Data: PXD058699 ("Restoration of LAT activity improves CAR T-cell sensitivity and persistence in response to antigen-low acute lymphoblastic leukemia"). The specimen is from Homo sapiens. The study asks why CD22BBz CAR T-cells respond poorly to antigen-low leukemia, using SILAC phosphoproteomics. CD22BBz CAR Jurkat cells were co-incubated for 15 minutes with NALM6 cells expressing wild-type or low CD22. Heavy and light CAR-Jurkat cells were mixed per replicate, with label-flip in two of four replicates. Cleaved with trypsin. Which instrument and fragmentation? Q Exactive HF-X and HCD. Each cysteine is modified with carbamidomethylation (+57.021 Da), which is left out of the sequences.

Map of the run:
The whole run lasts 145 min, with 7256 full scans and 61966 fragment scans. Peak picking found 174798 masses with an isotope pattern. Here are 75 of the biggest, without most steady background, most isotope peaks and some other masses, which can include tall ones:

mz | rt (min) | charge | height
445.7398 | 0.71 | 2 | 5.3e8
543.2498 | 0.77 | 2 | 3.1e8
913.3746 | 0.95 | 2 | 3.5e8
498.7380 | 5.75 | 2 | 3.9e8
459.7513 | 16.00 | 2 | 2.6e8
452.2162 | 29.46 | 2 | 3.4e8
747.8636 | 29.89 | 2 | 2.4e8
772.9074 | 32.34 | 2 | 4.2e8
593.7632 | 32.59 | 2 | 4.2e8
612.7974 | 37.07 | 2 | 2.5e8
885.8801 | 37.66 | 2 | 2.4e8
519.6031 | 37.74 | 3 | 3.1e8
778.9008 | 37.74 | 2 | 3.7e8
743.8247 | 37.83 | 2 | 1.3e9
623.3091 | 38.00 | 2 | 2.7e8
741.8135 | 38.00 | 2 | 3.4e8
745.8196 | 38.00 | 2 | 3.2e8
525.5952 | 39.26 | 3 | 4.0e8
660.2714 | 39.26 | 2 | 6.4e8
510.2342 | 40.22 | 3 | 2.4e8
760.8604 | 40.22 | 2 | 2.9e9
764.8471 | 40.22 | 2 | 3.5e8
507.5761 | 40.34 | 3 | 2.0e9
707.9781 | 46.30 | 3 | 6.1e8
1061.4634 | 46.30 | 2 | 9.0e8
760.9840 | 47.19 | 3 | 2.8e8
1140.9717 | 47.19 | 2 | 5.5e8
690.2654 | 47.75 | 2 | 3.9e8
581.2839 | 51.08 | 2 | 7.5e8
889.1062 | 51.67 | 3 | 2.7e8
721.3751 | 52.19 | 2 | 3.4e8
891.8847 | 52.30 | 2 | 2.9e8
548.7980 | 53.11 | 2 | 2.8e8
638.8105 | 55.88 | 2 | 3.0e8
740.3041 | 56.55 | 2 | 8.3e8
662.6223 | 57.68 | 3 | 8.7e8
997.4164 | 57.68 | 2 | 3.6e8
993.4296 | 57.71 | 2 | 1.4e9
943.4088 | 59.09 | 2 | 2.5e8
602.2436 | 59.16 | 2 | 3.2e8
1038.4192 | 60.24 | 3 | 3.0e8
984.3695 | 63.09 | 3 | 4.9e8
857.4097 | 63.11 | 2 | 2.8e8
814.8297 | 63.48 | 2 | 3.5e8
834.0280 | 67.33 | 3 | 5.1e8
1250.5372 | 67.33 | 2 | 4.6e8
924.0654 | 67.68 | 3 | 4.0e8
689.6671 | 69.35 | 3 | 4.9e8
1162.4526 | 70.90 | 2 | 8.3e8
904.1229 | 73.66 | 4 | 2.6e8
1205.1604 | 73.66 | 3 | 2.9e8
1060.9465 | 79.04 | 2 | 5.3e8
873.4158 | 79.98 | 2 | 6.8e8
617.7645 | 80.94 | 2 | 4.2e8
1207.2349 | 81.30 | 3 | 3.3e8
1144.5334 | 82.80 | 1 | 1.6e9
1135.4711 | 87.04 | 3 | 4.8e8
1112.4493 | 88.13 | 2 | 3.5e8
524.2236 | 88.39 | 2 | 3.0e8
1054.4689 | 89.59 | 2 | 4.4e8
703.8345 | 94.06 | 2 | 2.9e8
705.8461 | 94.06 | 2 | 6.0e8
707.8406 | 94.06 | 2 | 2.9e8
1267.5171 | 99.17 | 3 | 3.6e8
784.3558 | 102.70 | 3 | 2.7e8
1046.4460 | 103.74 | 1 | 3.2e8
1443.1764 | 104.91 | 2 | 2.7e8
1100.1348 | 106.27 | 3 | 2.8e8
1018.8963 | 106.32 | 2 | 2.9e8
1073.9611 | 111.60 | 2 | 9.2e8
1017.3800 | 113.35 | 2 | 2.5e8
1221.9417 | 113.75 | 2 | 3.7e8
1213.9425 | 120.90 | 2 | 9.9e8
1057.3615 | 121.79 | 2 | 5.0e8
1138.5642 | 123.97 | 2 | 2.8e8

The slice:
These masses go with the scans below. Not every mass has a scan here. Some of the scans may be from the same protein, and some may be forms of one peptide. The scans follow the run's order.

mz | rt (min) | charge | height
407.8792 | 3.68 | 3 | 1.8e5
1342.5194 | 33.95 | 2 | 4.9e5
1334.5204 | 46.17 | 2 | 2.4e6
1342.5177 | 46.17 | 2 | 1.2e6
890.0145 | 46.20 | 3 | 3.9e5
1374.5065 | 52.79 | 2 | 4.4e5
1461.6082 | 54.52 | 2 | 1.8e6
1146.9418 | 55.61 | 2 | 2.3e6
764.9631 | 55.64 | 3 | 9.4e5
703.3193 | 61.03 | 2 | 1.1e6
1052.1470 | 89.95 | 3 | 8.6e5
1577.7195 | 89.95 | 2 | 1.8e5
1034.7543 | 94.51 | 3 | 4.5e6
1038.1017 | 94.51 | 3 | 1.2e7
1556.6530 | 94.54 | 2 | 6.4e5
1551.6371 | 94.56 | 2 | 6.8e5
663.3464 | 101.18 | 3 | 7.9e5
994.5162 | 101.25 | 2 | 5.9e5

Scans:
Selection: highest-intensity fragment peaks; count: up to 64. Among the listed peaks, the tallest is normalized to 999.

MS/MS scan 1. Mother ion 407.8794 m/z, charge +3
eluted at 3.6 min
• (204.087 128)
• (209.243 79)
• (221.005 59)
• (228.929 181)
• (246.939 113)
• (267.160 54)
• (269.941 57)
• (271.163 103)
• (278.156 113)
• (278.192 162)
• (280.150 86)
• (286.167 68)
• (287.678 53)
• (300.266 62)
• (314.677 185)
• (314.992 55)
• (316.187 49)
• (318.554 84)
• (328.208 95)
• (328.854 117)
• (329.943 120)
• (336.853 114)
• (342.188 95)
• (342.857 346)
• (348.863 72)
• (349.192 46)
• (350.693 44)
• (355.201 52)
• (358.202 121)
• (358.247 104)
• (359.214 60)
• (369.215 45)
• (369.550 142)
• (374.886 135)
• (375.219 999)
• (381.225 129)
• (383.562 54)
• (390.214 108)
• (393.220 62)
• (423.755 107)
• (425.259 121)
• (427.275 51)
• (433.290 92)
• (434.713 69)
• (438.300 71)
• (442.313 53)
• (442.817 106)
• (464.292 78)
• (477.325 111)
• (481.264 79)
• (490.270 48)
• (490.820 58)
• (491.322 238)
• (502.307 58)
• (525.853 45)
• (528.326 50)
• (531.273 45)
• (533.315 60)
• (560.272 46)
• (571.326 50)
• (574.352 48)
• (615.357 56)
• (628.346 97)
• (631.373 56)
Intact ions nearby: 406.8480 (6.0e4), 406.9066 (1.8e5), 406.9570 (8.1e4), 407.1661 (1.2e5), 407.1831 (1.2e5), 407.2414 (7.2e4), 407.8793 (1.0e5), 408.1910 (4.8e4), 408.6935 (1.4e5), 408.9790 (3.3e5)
Peak identities:
278.156  b2
328.208  y2
349.192  b6-98^2
375.219  precursor-98^3
423.755  y7-98^2
427.275  y3
481.264  y8-98^2
528.326  y4
615.357  y5
Best match: R(+6.02)DS(+79.97)R(+6.02)STVFR(+6.02)
Probability correct: 80%
Alternatives: R(+6.02)DSR(+6.02)S(+79.97)TVFR(+6.02) (confidence 5%); another sequence or form (confidence 15%)
The doubt is over which residue is modified.
Source protein: Lipopolysaccharide-responsive and beige-like anchor protein (LRBA, P50851)

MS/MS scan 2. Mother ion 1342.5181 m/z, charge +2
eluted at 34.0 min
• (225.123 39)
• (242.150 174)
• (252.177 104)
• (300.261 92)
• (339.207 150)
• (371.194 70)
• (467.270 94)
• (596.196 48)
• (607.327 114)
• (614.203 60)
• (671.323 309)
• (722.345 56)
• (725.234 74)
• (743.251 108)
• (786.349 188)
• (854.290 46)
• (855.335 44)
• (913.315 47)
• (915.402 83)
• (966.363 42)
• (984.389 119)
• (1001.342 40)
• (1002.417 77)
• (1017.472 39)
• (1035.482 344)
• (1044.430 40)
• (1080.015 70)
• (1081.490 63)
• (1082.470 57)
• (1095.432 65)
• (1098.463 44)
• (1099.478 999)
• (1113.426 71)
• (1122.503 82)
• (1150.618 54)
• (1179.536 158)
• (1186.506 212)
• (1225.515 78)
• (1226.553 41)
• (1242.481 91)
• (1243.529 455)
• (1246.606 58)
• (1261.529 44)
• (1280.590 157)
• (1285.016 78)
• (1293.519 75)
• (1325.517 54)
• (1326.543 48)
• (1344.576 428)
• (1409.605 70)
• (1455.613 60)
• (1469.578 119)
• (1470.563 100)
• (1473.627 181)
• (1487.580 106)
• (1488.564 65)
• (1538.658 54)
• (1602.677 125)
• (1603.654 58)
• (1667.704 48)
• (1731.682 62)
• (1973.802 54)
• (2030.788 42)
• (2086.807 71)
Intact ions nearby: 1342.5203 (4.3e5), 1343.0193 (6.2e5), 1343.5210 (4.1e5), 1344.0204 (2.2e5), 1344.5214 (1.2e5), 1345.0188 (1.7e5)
Peak identities:
225.123  b2-17
242.150  b2
252.177  y2
339.207  y3
371.194  b3
467.270  y4
607.327  y6-64
671.323  y6
786.349  y7
855.335  b9-98
915.402  y8
984.389  b10-98
1002.417  y9
1035.482  y10-64
1082.470  y10-17
1099.478  y10
1113.426  b11-98
1179.536  y12-64
1186.506  y11
1225.515  y12-18
1242.481  b12-98
1243.529  y12
1293.519  precursor-98^2
1326.543  y13-18
1344.576  y13
1455.613  y14-18
1473.627  y14
1487.580  b15-98
1538.658  y15-64
1602.677  y15
1667.704  y16-64
1731.682  y16
2086.807  y21-98
Best match: LQEEGGGS(+79.97)DEEETGSPSEDGM(+15.99)QSAR(+6.02)
Probability correct: 99%
Source protein: Periodic tryptophan protein 1 homolog (PWP1, Q13610)

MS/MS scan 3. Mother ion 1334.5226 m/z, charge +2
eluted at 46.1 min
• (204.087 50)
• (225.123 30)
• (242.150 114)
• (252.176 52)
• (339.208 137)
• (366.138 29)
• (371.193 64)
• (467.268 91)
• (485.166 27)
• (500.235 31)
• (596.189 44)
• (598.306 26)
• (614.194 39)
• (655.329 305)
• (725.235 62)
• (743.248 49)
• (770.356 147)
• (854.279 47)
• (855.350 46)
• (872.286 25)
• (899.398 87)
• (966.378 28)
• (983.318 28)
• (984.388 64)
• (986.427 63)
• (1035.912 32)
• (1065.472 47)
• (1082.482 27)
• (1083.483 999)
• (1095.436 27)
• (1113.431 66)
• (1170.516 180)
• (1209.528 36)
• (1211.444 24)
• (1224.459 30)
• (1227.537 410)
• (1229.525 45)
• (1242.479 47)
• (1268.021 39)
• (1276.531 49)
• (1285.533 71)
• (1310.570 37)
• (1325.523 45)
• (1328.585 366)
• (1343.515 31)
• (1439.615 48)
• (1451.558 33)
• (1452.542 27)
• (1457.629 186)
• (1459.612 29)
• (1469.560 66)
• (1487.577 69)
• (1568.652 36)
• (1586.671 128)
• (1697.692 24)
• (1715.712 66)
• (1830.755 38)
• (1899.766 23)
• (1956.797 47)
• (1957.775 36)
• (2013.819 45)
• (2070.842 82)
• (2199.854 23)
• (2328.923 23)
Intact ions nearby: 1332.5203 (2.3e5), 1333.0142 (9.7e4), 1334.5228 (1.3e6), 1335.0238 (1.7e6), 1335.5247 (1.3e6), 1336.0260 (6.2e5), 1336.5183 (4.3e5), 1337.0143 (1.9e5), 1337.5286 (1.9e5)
Relative to scan 2, this peptide measures about 15.99 Da lighter. Shared peaks include scan 2's b2, b3, y2, y3 and y4. Moved by the same mass: scan 2's y6 to 655.329, y7 to 770.356, y8 to 899.398, y9 to 986.427, y10 to 1083.483.
Peak identities:
225.123  b2-17
242.150  b2
252.176  y2
339.208  y3
371.193  b3
467.268  y4
500.235  b4
598.306  y5
655.329  y6
770.356  y7
855.350  b9-98
899.398  y8
984.388  b10-98
986.427  y9
1035.912  y21-98^2
1065.472  y10-18
1083.483  y10
1113.431  b11-98
1170.516  y11
1209.528  y12-18
1227.537  y12
1242.479  b12-98
1285.533  precursor-98^2
1310.570  y13-18
1325.523  precursor-18^2
1328.585  y13
1343.515  b13-98
1439.615  y14-18
1457.629  y14
1487.577  b15-98
1568.652  y15-18
1586.671  y15
1697.692  y16-18
1715.712  y16
1899.766  y18-98
1956.797  y19-98
2013.819  y20-98
2070.842  y21-98
2199.854  y22-98
2328.923  y23-98
Best match: LQEEGGGS(+79.97)DEEETGSPSEDGMQSAR(+6.02)
Probability correct: 99%
Source protein: Periodic tryptophan protein 1 homolog (PWP1, Q13610)

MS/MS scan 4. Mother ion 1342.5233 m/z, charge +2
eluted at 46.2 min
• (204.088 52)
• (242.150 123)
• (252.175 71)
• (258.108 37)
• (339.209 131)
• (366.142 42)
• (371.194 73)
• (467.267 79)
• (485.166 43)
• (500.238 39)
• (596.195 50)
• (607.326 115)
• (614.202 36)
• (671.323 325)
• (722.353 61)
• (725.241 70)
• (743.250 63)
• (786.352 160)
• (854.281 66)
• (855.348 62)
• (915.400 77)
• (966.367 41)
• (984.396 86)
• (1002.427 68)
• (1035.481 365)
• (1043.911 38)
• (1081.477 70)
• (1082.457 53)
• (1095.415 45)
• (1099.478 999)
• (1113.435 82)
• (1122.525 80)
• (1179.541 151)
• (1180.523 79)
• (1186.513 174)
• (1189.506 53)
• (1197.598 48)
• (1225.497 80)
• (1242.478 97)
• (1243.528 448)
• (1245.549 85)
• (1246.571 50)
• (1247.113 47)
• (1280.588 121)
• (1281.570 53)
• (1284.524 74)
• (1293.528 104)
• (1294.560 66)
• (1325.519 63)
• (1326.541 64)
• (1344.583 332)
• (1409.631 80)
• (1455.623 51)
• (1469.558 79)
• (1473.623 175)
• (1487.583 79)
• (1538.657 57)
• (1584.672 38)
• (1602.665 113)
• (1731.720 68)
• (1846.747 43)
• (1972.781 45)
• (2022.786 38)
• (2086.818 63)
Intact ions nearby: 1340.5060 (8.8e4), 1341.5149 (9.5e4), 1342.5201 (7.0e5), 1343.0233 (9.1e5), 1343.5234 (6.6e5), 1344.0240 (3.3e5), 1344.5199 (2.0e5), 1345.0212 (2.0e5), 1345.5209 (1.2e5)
Same precursor as scan 2, but 12 min later. The peaks in common include scan 2's y8, y9, y10, y11, y12, y13, y14 and y15.
Peak identities:
242.150  b2
252.175  y2
258.108  internal QE
339.209  y3
371.194  b3
467.267  y4
500.238  b4
607.326  y6-64
671.323  y6
722.353  y7-64
786.352  y7
855.348  b9-98
915.400  y8
984.396  b10-98
1002.427  y9
1035.481  y10-64
1043.911  y21-98^2
1081.477  y10-18
1082.457  y10-17
1099.478  y10
1113.435  b11-98
1179.541  y12-64
1186.513  y11
1242.478  b12-98
1243.528  y12
1280.588  y13-64
1293.528  precursor-98^2
1344.583  y13
1409.631  y14-64
1455.623  y14-18
1473.623  y14
1487.583  b15-98
1584.672  y15-18
1602.665  y15
1731.720  y16
1846.747  y17
2086.818  y21-98
Best match: LQEEGGGS(+79.97)DEEETGSPSEDGM(+15.99)QSAR(+6.02)
Probability correct: 90%
Source protein: Periodic tryptophan protein 1 homolog (PWP1, Q13610)

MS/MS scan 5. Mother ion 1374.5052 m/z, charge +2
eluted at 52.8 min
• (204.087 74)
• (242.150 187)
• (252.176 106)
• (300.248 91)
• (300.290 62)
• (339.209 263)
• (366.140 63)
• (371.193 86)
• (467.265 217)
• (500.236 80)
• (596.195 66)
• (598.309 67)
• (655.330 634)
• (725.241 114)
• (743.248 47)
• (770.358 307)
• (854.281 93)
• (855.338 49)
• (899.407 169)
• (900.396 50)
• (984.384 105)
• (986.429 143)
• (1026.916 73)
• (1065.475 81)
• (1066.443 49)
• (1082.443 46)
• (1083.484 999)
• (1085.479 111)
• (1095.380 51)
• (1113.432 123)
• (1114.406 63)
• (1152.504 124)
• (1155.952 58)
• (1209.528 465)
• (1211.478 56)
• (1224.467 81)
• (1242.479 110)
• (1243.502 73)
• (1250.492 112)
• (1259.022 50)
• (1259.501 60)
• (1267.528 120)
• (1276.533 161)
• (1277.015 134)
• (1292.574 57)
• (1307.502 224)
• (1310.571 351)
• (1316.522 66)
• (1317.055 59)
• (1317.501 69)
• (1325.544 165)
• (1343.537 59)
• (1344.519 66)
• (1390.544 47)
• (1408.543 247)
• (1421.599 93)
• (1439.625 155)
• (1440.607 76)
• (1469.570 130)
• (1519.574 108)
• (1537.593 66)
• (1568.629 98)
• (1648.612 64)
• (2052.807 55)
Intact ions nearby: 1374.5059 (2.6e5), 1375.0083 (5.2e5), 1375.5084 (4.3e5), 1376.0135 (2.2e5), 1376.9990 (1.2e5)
Against scan 3, this peptide measures about 79.97 Da heavier. The peaks in common include that scan's y3, y4, y5, y6, y7, y8, y9 and y10. Moved by the same mass: scan 3's y11 to 1250.492, y12 to 1307.502, y13 to 1408.543, y14 to 1537.593.
Peak identities:
242.150  b2
252.176  y2
339.209  y3
371.193  b3
467.265  y4
500.236  b4
598.309  y5
655.330  y6
770.358  y7
899.407  y8
984.384  b10-98
986.429  y9
1065.475  y10-18
1083.484  y10
1113.432  b11-98
1152.504  y11-98
1209.528  y12-98
1242.479  b12-98
1250.492  y11
1307.502  y12
1310.571  y13-98
1343.537  b13-98
1390.544  y13-18
1408.543  y13
1439.625  y14-98
1519.574  y14-18
1537.593  y14
1648.612  y15-18
Best match: LQEEGGGS(+79.97)DEEETGS(+79.97)PSEDGMQSAR(+6.02)
Probability correct: 99%
Source protein: Periodic tryptophan protein 1 homolog (PWP1, Q13610)

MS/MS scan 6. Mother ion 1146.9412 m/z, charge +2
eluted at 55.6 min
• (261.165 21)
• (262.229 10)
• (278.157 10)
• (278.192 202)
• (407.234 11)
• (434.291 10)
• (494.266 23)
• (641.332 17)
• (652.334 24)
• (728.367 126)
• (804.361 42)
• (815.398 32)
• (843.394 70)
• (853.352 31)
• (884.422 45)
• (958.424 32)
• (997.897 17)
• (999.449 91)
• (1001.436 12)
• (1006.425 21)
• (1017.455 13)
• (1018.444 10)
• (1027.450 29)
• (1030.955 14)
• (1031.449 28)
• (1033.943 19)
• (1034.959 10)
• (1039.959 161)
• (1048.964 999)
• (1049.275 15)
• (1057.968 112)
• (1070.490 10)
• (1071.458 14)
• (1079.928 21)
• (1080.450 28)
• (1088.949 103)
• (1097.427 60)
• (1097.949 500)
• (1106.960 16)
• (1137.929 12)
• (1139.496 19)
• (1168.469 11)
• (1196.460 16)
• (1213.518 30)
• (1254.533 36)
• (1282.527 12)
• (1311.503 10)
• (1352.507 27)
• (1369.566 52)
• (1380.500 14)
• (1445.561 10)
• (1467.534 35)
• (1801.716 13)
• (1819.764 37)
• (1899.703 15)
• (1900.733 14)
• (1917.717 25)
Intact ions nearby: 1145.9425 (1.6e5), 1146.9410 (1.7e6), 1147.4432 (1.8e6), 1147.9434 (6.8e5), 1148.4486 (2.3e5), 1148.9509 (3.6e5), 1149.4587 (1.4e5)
Peak identities:
261.165  y2-17
278.157  internal DR(+6.02)
278.192  y2
407.234  y3
494.266  y4
641.332  y5
652.334  b6
728.367  y6
815.398  b7
843.394  y7
853.352  y14-98^2
884.422  b8-98
958.424  y8
997.897  y17-98^2
999.449  b9-98
1027.450  y9-98
1070.490  b10-98
1097.427  b9
1097.949  precursor-98^2
1137.929  precursor-18^2
1168.469  b10
1196.460  y10
1213.518  y11-98
1352.507  b12-98
1380.500  y12-98
1467.534  b13-98
1917.717  b17-98
Best match: LSSSDR(+6.02)YS(+79.97)DAS(+79.97)DDSFSEPR(+6.02)
Probability correct: 99%
Source protein: CTP synthase 2 (CTPS2, Q9NRF8)

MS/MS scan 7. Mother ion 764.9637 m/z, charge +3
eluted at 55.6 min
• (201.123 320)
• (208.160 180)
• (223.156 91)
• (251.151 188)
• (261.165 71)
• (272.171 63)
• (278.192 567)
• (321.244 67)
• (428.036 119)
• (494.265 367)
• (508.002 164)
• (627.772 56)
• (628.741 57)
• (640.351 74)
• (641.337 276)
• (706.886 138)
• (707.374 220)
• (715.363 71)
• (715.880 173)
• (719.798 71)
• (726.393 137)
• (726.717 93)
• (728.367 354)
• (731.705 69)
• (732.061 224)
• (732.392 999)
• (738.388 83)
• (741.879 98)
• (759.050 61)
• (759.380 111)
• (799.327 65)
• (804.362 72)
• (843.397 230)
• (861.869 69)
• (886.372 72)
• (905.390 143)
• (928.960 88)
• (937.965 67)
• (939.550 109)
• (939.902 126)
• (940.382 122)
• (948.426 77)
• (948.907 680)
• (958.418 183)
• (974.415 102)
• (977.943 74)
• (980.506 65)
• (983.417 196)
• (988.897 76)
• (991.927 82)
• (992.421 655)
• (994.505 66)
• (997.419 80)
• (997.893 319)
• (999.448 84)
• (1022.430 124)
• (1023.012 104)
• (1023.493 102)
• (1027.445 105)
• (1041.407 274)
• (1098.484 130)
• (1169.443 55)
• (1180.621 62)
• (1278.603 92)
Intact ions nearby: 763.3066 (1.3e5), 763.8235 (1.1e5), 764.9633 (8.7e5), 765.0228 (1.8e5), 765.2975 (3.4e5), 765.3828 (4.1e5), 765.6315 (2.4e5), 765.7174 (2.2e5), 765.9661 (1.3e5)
Peak identities:
201.123  b2
261.165  y2-17
278.192  y2
494.265  y4
641.337  y5
728.367  y6
843.397  y7
958.418  y8
997.893  y17-98^2
999.448  b9-98
1027.445  y9-98
1041.407  y18-98^2
1098.484  y10-98
Best match: LSSS(+79.97)DR(+6.02)YSDAS(+79.97)DDSFSEPR(+6.02)
Probability correct: 35%
Alternatives: LSS(+79.97)SDR(+6.02)YSDAS(+79.97)DDSFSEPR(+6.02) (confidence 35%); LSSSDR(+6.02)YS(+79.97)DAS(+79.97)DDSFSEPR(+6.02) (confidence 25%)
The doubt is over which residue is modified.
Source protein: CTP synthase 2 (CTPS2, Q9NRF8)

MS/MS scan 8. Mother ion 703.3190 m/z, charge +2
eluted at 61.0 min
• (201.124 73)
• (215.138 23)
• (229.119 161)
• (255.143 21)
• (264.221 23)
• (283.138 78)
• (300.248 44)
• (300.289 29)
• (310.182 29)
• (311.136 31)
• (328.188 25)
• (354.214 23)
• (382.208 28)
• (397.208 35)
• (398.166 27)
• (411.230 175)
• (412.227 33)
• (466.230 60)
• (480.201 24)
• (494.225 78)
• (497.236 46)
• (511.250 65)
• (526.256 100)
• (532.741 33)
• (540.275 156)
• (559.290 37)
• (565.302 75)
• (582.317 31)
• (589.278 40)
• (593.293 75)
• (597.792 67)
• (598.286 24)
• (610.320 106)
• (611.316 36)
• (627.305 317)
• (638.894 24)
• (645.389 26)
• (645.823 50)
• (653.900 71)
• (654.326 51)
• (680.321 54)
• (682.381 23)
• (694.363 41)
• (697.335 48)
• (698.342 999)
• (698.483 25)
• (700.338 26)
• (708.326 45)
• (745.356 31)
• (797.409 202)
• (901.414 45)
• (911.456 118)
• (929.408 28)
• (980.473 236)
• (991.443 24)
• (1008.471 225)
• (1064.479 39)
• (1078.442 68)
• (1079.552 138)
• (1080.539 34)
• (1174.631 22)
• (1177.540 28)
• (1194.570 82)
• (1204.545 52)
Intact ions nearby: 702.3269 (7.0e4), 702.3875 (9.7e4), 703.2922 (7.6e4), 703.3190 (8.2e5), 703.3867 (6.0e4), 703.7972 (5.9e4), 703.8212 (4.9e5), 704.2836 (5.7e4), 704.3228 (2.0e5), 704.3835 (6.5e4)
Peak identities:
201.124  a2
229.119  b2
310.182  y2
328.188  b3
397.208  b4-98
411.230  y3
511.250  b5-98
526.256  y4
540.275  y10-98^2
597.792  y11-98^2
610.320  b6-98
627.305  y5
654.326  precursor-98^2
698.342  y6
797.409  y7
911.456  y8
980.473  y9-98
1078.442  y9
1079.552  y10-98
1194.570  y11-98
Best match: LDVS(+79.97)NVATDTER(+6.02)
Probability correct: 99%
Source protein: Lipopolysaccharide-responsive and beige-like anchor protein (LRBA, P50851)

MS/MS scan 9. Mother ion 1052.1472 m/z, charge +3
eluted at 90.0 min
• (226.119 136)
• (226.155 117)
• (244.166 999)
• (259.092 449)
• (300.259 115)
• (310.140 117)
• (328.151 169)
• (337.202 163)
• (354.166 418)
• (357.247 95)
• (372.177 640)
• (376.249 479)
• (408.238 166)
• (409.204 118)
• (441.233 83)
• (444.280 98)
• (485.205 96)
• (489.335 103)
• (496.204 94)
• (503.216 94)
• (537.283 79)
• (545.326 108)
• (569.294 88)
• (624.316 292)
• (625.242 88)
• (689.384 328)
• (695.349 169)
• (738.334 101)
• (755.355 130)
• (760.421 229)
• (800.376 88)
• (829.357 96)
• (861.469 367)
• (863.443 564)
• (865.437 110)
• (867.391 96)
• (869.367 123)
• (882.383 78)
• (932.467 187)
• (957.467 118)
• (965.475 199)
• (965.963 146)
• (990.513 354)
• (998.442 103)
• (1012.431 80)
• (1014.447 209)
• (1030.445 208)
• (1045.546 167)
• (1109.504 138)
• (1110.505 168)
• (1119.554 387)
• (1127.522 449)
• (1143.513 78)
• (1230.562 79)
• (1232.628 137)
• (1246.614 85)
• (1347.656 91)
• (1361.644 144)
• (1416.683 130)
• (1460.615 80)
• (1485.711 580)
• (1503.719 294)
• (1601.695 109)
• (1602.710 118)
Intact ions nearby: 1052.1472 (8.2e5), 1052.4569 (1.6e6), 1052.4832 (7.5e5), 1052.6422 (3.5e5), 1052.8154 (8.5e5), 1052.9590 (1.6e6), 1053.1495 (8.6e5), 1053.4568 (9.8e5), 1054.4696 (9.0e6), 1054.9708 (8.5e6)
Peak identities:
310.140  internal PTE-18
328.151  internal PTE
337.202  y3
408.238  y4
441.233  internal LPTE
537.283  y5
569.294  internal PTELQ
624.316  y6
695.349  y7
829.357  b8
863.443  y9
882.383  b9-18
932.467  y10-98
965.475  y19-98^2
1012.431  y10-18
1014.447  b10
1030.445  y10
1045.546  y11-98
1109.504  b11-18
1110.505  b11-17
1127.522  b11
1143.513  y11
1230.562  y12
1246.614  y13-98
1361.644  y14-98
Best match: VEGSPTEEANLPTELQDNSLS(+79.97)PAASEAGEK(+4.03)
Probability correct: 90%
Source protein: Lipopolysaccharide-responsive and beige-like anchor protein (LRBA, P50851)

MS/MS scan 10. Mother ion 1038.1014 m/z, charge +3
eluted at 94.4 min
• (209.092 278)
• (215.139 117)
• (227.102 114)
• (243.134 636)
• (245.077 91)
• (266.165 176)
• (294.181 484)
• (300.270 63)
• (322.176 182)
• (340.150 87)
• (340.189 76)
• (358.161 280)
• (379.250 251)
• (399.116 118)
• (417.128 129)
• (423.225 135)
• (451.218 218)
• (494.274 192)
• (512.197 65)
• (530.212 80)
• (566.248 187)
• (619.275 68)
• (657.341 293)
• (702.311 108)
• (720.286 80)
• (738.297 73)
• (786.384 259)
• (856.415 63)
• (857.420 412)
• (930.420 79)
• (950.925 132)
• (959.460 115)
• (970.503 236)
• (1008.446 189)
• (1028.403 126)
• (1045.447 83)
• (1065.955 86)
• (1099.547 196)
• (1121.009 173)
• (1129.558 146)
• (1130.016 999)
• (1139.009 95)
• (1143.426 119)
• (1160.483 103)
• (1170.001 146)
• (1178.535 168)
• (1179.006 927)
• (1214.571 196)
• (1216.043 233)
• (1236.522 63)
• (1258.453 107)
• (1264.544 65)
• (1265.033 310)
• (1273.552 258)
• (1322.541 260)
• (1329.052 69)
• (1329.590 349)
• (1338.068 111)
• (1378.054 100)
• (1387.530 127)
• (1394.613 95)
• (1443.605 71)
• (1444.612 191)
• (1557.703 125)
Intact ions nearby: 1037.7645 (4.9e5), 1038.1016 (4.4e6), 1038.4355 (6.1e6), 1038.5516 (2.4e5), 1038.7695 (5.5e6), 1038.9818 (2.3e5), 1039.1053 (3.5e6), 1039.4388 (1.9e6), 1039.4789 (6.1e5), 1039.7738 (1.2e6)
Peak identities:
209.092  b2-18
215.139  internal LE-28
227.102  b2
243.134  internal LE
245.077  internal ED
266.165  y2
322.176  b3-18
340.150  internal LED-18
340.189  b3
358.161  internal LED
379.250  y3
417.128  internal EDGD
451.218  b4-18
494.274  y4
566.248  b5-18
619.275  internal PEDDR(+6.02)
657.341  y5
738.297  b7-18
786.384  y6
857.420  y7
950.925  y15^2
959.460  y16-98^2
970.503  y8
1008.446  y16^2
1065.955  y17^2
1099.547  y9
1130.016  y19-98^2
1170.001  y19-18^2
1179.006  y19^2
1214.571  y10
1216.043  y21-98^2
1236.522  y20^2
1265.033  y21^2
1273.552  y22-98^2
1322.541  y22^2
1329.590  y11
1338.068  y23-98^2
1378.054  y23-18^2
1394.613  y24-98^2
1443.605  y24^2
1444.612  y12
1557.703  y13
Best match: EPLEDGDPEDDR(+6.02)T(+79.97)LDDDELAEYDLDK(+4.03)
Probability correct: 99%
Source protein: Periodic tryptophan protein 1 homolog (PWP1, Q13610)

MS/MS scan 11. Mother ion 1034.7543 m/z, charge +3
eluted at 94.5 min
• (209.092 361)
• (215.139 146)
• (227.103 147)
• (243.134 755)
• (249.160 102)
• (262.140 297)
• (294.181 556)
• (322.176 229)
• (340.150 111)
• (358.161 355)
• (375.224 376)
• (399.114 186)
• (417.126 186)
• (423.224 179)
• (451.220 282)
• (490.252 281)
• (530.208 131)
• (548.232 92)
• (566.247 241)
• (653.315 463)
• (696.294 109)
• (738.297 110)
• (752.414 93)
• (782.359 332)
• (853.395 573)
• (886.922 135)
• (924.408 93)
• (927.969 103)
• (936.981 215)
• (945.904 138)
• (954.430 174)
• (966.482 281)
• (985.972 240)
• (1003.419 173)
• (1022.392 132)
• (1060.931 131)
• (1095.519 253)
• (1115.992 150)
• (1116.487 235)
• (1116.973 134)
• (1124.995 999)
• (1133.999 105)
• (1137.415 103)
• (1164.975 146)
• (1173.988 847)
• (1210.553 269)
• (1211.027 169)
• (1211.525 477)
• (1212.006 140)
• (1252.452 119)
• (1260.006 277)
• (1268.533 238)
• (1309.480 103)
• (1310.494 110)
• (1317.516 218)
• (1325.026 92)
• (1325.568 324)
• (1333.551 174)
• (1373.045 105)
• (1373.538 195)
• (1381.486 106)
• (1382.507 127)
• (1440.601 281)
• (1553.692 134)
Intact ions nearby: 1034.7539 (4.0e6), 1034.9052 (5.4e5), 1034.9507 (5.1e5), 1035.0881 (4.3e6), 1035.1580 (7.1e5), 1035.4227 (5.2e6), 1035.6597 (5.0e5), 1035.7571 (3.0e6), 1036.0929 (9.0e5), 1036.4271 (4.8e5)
Relative to scan 10, this peptide measures about 10.04 Da lighter. Recurring here: scan 10's b2. Moved by the same mass, divided by the ion's charge: scan 10's y15^2 to 945.904, y16^2 to 1003.419, y17^2 to 1060.931, y19^2 to 1173.988, y21^2 to 1260.006.
Peak identities:
209.092  b2-18
215.139  internal LE-28
227.103  b2
243.134  internal LE
262.140  y2
322.176  b3-18
340.150  internal LED-18
358.161  internal LED
375.224  y3
417.126  internal EDGD
451.220  b4-18
490.252  y4
566.247  b5-18
653.315  y5
738.297  b7-18
782.359  y6
853.395  y7
945.904  y15^2
954.430  y16-98^2
966.482  y8
1003.419  y16^2
1060.931  y17^2
1095.519  y9
1124.995  y19-98^2
1164.975  y19-18^2
1173.988  y19^2
1210.553  y10
1260.006  y21^2
1268.533  y22-98^2
1317.516  y22^2
1325.568  y11
1373.045  y23-18^2
1373.538  y23-18^2 isotope
1440.601  y12
1553.692  y13
Best match: EPLEDGDPEDDRT(+79.97)LDDDELAEYDLDK
Probability correct: 99%
Source protein: Periodic tryptophan protein 1 homolog (PWP1, Q13610)

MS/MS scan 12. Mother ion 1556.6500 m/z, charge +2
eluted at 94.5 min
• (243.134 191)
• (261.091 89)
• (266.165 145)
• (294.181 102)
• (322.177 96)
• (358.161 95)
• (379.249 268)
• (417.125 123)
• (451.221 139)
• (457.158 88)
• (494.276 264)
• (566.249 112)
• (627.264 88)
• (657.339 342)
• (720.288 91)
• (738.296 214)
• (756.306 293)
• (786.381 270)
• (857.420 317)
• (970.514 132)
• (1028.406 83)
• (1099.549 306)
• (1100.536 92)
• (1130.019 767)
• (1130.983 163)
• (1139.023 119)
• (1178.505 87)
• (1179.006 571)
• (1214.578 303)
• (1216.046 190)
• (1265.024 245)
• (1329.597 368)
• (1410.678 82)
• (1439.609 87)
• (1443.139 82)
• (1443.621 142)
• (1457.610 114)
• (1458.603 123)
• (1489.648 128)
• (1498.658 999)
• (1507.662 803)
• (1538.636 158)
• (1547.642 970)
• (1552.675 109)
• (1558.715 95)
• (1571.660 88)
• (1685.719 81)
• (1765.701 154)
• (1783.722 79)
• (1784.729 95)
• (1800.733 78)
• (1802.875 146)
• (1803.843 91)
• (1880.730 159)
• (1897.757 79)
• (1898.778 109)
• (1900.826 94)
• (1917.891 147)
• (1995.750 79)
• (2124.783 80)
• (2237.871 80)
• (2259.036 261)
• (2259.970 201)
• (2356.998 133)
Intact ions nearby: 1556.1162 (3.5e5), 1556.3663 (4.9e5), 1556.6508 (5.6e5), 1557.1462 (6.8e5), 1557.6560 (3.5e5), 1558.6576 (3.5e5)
The same neutral mass as scan 10, in a different charge state and at about the same time. Shared peaks include scan 10's y7, y8, y9, y10, y11, y19^2, y21^2 and y24^2.
Peak identities:
243.134  internal LE
266.165  y2
322.177  b3-18
358.161  internal LED
379.249  y3
417.125  internal EDGD
451.221  b4-18
457.158  internal DPED
494.276  y4
566.249  b5-18
627.264  internal PLEDGD
657.339  y5
738.296  b7-18
756.306  b7
786.381  y6
857.420  y7
970.514  y8
1099.549  y9
1130.019  y19-98^2
1179.006  y19^2
1214.578  y10
1216.046  y21-98^2
1265.024  y21^2
1329.597  y11
1443.139  y25-98^2
1443.621  y24^2
1457.610  b13-98
1458.603  b13-98 isotope
1507.662  precursor-98^2
1547.642  precursor-18^2
1685.719  b15-98
1765.701  b15-18
1783.722  b15
1784.729  b15 isotope
1800.733  b16-98
1802.875  y15-98
1880.730  b16-18
1900.826  y15
1917.891  y16-98
1995.750  b17-18
2124.783  b18-18
2237.871  b19-18
2259.036  y19-98
2259.970  y18
2356.998  y19
Best match: EPLEDGDPEDDR(+6.02)T(+79.97)LDDDELAEYDLDK(+4.03)
Probability correct: 99%
Source protein: Periodic tryptophan protein 1 homolog (PWP1, Q13610)

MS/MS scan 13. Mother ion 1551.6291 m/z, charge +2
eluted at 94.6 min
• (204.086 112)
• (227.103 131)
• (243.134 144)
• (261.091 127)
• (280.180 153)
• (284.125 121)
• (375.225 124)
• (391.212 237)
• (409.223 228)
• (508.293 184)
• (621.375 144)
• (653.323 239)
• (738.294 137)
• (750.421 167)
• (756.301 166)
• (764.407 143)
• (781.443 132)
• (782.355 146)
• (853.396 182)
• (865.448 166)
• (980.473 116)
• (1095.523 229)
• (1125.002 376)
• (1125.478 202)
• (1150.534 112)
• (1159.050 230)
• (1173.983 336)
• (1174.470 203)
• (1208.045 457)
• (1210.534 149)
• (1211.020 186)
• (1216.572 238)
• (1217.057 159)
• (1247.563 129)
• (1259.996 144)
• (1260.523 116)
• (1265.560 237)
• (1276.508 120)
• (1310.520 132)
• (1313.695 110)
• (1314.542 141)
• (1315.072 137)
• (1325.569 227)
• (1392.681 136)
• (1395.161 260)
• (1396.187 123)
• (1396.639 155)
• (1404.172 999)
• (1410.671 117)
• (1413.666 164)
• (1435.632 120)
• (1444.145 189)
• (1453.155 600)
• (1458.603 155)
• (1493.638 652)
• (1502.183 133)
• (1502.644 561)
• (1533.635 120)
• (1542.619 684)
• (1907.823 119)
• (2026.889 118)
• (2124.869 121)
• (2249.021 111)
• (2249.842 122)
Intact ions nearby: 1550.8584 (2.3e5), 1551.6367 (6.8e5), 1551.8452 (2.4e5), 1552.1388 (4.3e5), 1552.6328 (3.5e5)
The same neutral mass as scan 11, in a different charge state and at about the same time. Shared peaks include that scan's y5, y6, y7, y9, y10, y11, y19^2 and y21^2.
Peak identities:
227.103  b2
375.225  y3
653.323  y5
738.294  b7-18
756.301  b7
782.355  y6
853.396  y7
1095.523  y9
1125.002  y19-98^2
1173.983  y19^2
1210.534  y10
1211.020  y21-98^2
1259.996  y21^2
1325.569  y11
1502.644  precursor-98^2
1542.619  precursor-18^2
1907.823  y16-98
2249.842  b19
Best match: EPLEDGDPEDDRT(+79.97)LDDDELAEYDLDK
Probability correct: 90%
Source protein: Periodic tryptophan protein 1 homolog (PWP1, Q13610)

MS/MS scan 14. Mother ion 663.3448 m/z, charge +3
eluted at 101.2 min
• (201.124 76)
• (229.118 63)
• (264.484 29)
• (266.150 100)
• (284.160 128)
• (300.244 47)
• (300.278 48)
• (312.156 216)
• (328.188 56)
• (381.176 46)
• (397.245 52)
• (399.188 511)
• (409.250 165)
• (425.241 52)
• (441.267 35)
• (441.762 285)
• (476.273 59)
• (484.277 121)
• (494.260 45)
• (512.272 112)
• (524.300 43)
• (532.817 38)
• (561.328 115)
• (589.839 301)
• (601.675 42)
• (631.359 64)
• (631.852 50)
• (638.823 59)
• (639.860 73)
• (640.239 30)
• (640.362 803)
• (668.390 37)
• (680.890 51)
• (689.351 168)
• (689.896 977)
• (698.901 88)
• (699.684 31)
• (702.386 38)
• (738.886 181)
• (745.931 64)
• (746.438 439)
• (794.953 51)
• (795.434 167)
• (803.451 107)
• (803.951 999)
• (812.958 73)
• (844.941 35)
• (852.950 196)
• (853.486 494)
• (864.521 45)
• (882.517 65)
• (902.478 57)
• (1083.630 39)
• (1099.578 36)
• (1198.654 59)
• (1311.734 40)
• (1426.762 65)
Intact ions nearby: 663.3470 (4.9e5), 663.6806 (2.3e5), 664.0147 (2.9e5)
Peak identities:
201.124  internal VT
229.118  internal DI
266.150  b3-18
284.160  b3
312.156  internal PVD
328.188  internal VDI
381.176  b4-18
399.188  b4
409.250  y3
425.241  internal PVDI
441.762  y7^2
476.273  y8-98^2
484.277  a5
494.260  b5-18
512.272  b5
532.817  y9-98^2
561.328  y10-98^2
589.839  y11-98^2
638.823  y11^2
640.362  y12-98^2
668.390  y5-18
689.351  y12^2
689.896  y13-98^2
702.386  internal PVR(+6.02)DLD
738.886  y13^2
746.438  y14-98^2
795.434  y14^2
803.951  y15-98^2
852.950  y15^2
853.486  y16-98^2
864.521  y7-18
882.517  y7
902.478  y16^2
Best match: SPVDIVTGGIS(+79.97)PVR(+6.02)DLDR(+6.02)
Probability correct: 99%
Source protein: Lipopolysaccharide-responsive and beige-like anchor protein (LRBA, P50851)

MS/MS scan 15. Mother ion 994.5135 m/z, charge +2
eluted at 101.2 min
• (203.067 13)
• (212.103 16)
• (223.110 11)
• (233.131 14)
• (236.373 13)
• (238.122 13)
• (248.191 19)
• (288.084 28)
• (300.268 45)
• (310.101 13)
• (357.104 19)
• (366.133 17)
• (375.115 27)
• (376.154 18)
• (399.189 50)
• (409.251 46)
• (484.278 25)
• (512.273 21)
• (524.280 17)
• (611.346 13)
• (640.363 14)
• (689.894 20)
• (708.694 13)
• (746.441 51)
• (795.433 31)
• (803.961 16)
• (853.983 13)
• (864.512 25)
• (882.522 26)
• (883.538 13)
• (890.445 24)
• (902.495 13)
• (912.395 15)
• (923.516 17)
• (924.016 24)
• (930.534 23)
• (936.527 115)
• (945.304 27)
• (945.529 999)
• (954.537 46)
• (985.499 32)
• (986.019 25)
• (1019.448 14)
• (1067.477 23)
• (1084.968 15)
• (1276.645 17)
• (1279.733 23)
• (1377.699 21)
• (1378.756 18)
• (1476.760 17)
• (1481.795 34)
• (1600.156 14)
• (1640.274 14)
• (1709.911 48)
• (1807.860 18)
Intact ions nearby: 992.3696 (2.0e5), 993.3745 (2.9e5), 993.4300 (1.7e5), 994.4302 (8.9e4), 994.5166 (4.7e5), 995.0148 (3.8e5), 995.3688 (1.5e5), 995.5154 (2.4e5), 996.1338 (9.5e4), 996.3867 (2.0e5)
Same neutral mass as scan 14, in a different charge state and at about the same time. The peaks in common include scan 14's b4, b5, y3, y7 and y14^2.
Peak identities:
399.189  b4
409.251  y3
484.278  a5
512.273  b5
524.280  y4
611.346  b6
640.363  y12-98^2
689.894  y13-98^2
746.441  y14-98^2
795.433  y14^2
803.961  y15-98^2
864.512  y7-18
882.522  y7
945.529  precursor-98^2
985.499  precursor-18^2
986.019  precursor-17^2
1276.645  y11
1279.733  y12-98
1377.699  y12
1476.760  y13
1481.795  b15-98
1709.911  b17-98
Best match: SPVDIVTGGIS(+79.97)PVR(+6.02)DLDR(+6.02)
Probability correct: 98%
Source protein: Lipopolysaccharide-responsive and beige-like anchor protein (LRBA, P50851)

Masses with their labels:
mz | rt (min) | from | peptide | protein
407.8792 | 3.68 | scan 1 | R(+6.02)DS(+79.97)R(+6.02)STVFR(+6.02) (site uncertain) | LRBA
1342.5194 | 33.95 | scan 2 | LQEEGGGS(+79.97)DEEETGSPSEDGM(+15.99)QSAR(+6.02) | PWP1
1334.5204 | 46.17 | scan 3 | LQEEGGGS(+79.97)DEEETGSPSEDGMQSAR(+6.02) | PWP1
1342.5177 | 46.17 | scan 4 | LQEEGGGS(+79.97)DEEETGSPSEDGM(+15.99)QSAR(+6.02) | PWP1
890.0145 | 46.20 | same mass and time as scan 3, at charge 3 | LQEEGGGS(+79.97)DEEETGSPSEDGMQSAR(+6.02) | PWP1
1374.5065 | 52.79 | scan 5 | LQEEGGGS(+79.97)DEEETGS(+79.97)PSEDGMQSAR(+6.02) | PWP1
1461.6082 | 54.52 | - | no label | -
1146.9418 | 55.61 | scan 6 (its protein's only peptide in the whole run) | LSSSDR(+6.02)YS(+79.97)DAS(+79.97)DDSFSEPR(+6.02) | CTPS2 (rests on one peptide)
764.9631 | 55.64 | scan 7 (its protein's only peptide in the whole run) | LSSS(+79.97)DR(+6.02)YSDAS(+79.97)DDSFSEPR(+6.02) (site uncertain) | CTPS2 (rests on one peptide)
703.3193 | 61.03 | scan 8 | LDVS(+79.97)NVATDTER(+6.02) | LRBA
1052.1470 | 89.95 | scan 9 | VEGSPTEEANLPTELQDNSLS(+79.97)PAASEAGEK(+4.03) | LRBA
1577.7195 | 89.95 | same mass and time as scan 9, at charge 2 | VEGSPTEEANLPTELQDNSLS(+79.97)PAASEAGEK(+4.03) | LRBA
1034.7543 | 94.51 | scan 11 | EPLEDGDPEDDRT(+79.97)LDDDELAEYDLDK | PWP1
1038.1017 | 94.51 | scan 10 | EPLEDGDPEDDR(+6.02)T(+79.97)LDDDELAEYDLDK(+4.03) | PWP1
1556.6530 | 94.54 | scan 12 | EPLEDGDPEDDR(+6.02)T(+79.97)LDDDELAEYDLDK(+4.03) | PWP1
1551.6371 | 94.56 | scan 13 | EPLEDGDPEDDRT(+79.97)LDDDELAEYDLDK | PWP1
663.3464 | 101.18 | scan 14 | SPVDIVTGGIS(+79.97)PVR(+6.02)DLDR(+6.02) | LRBA
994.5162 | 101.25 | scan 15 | SPVDIVTGGIS(+79.97)PVR(+6.02)DLDR(+6.02) | LRBA

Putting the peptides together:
- Scans 1, 8, 9, 14 and 15: 4 peptides of Lipopolysaccharide-responsive and beige-like anchor protein (LRBA, P50851). These scans cover residues 1115-1144, 1244-1255, 1297-1305 and 1488-1505 of its 2863 residues.
- Scans 2, 3, 4, 5, 10, 11, 12 and 13: 2 peptides of Periodic tryptophan protein 1 homolog (PWP1, Q13610). These scans cover residues 43-67 and 74-99 of its 501 residues.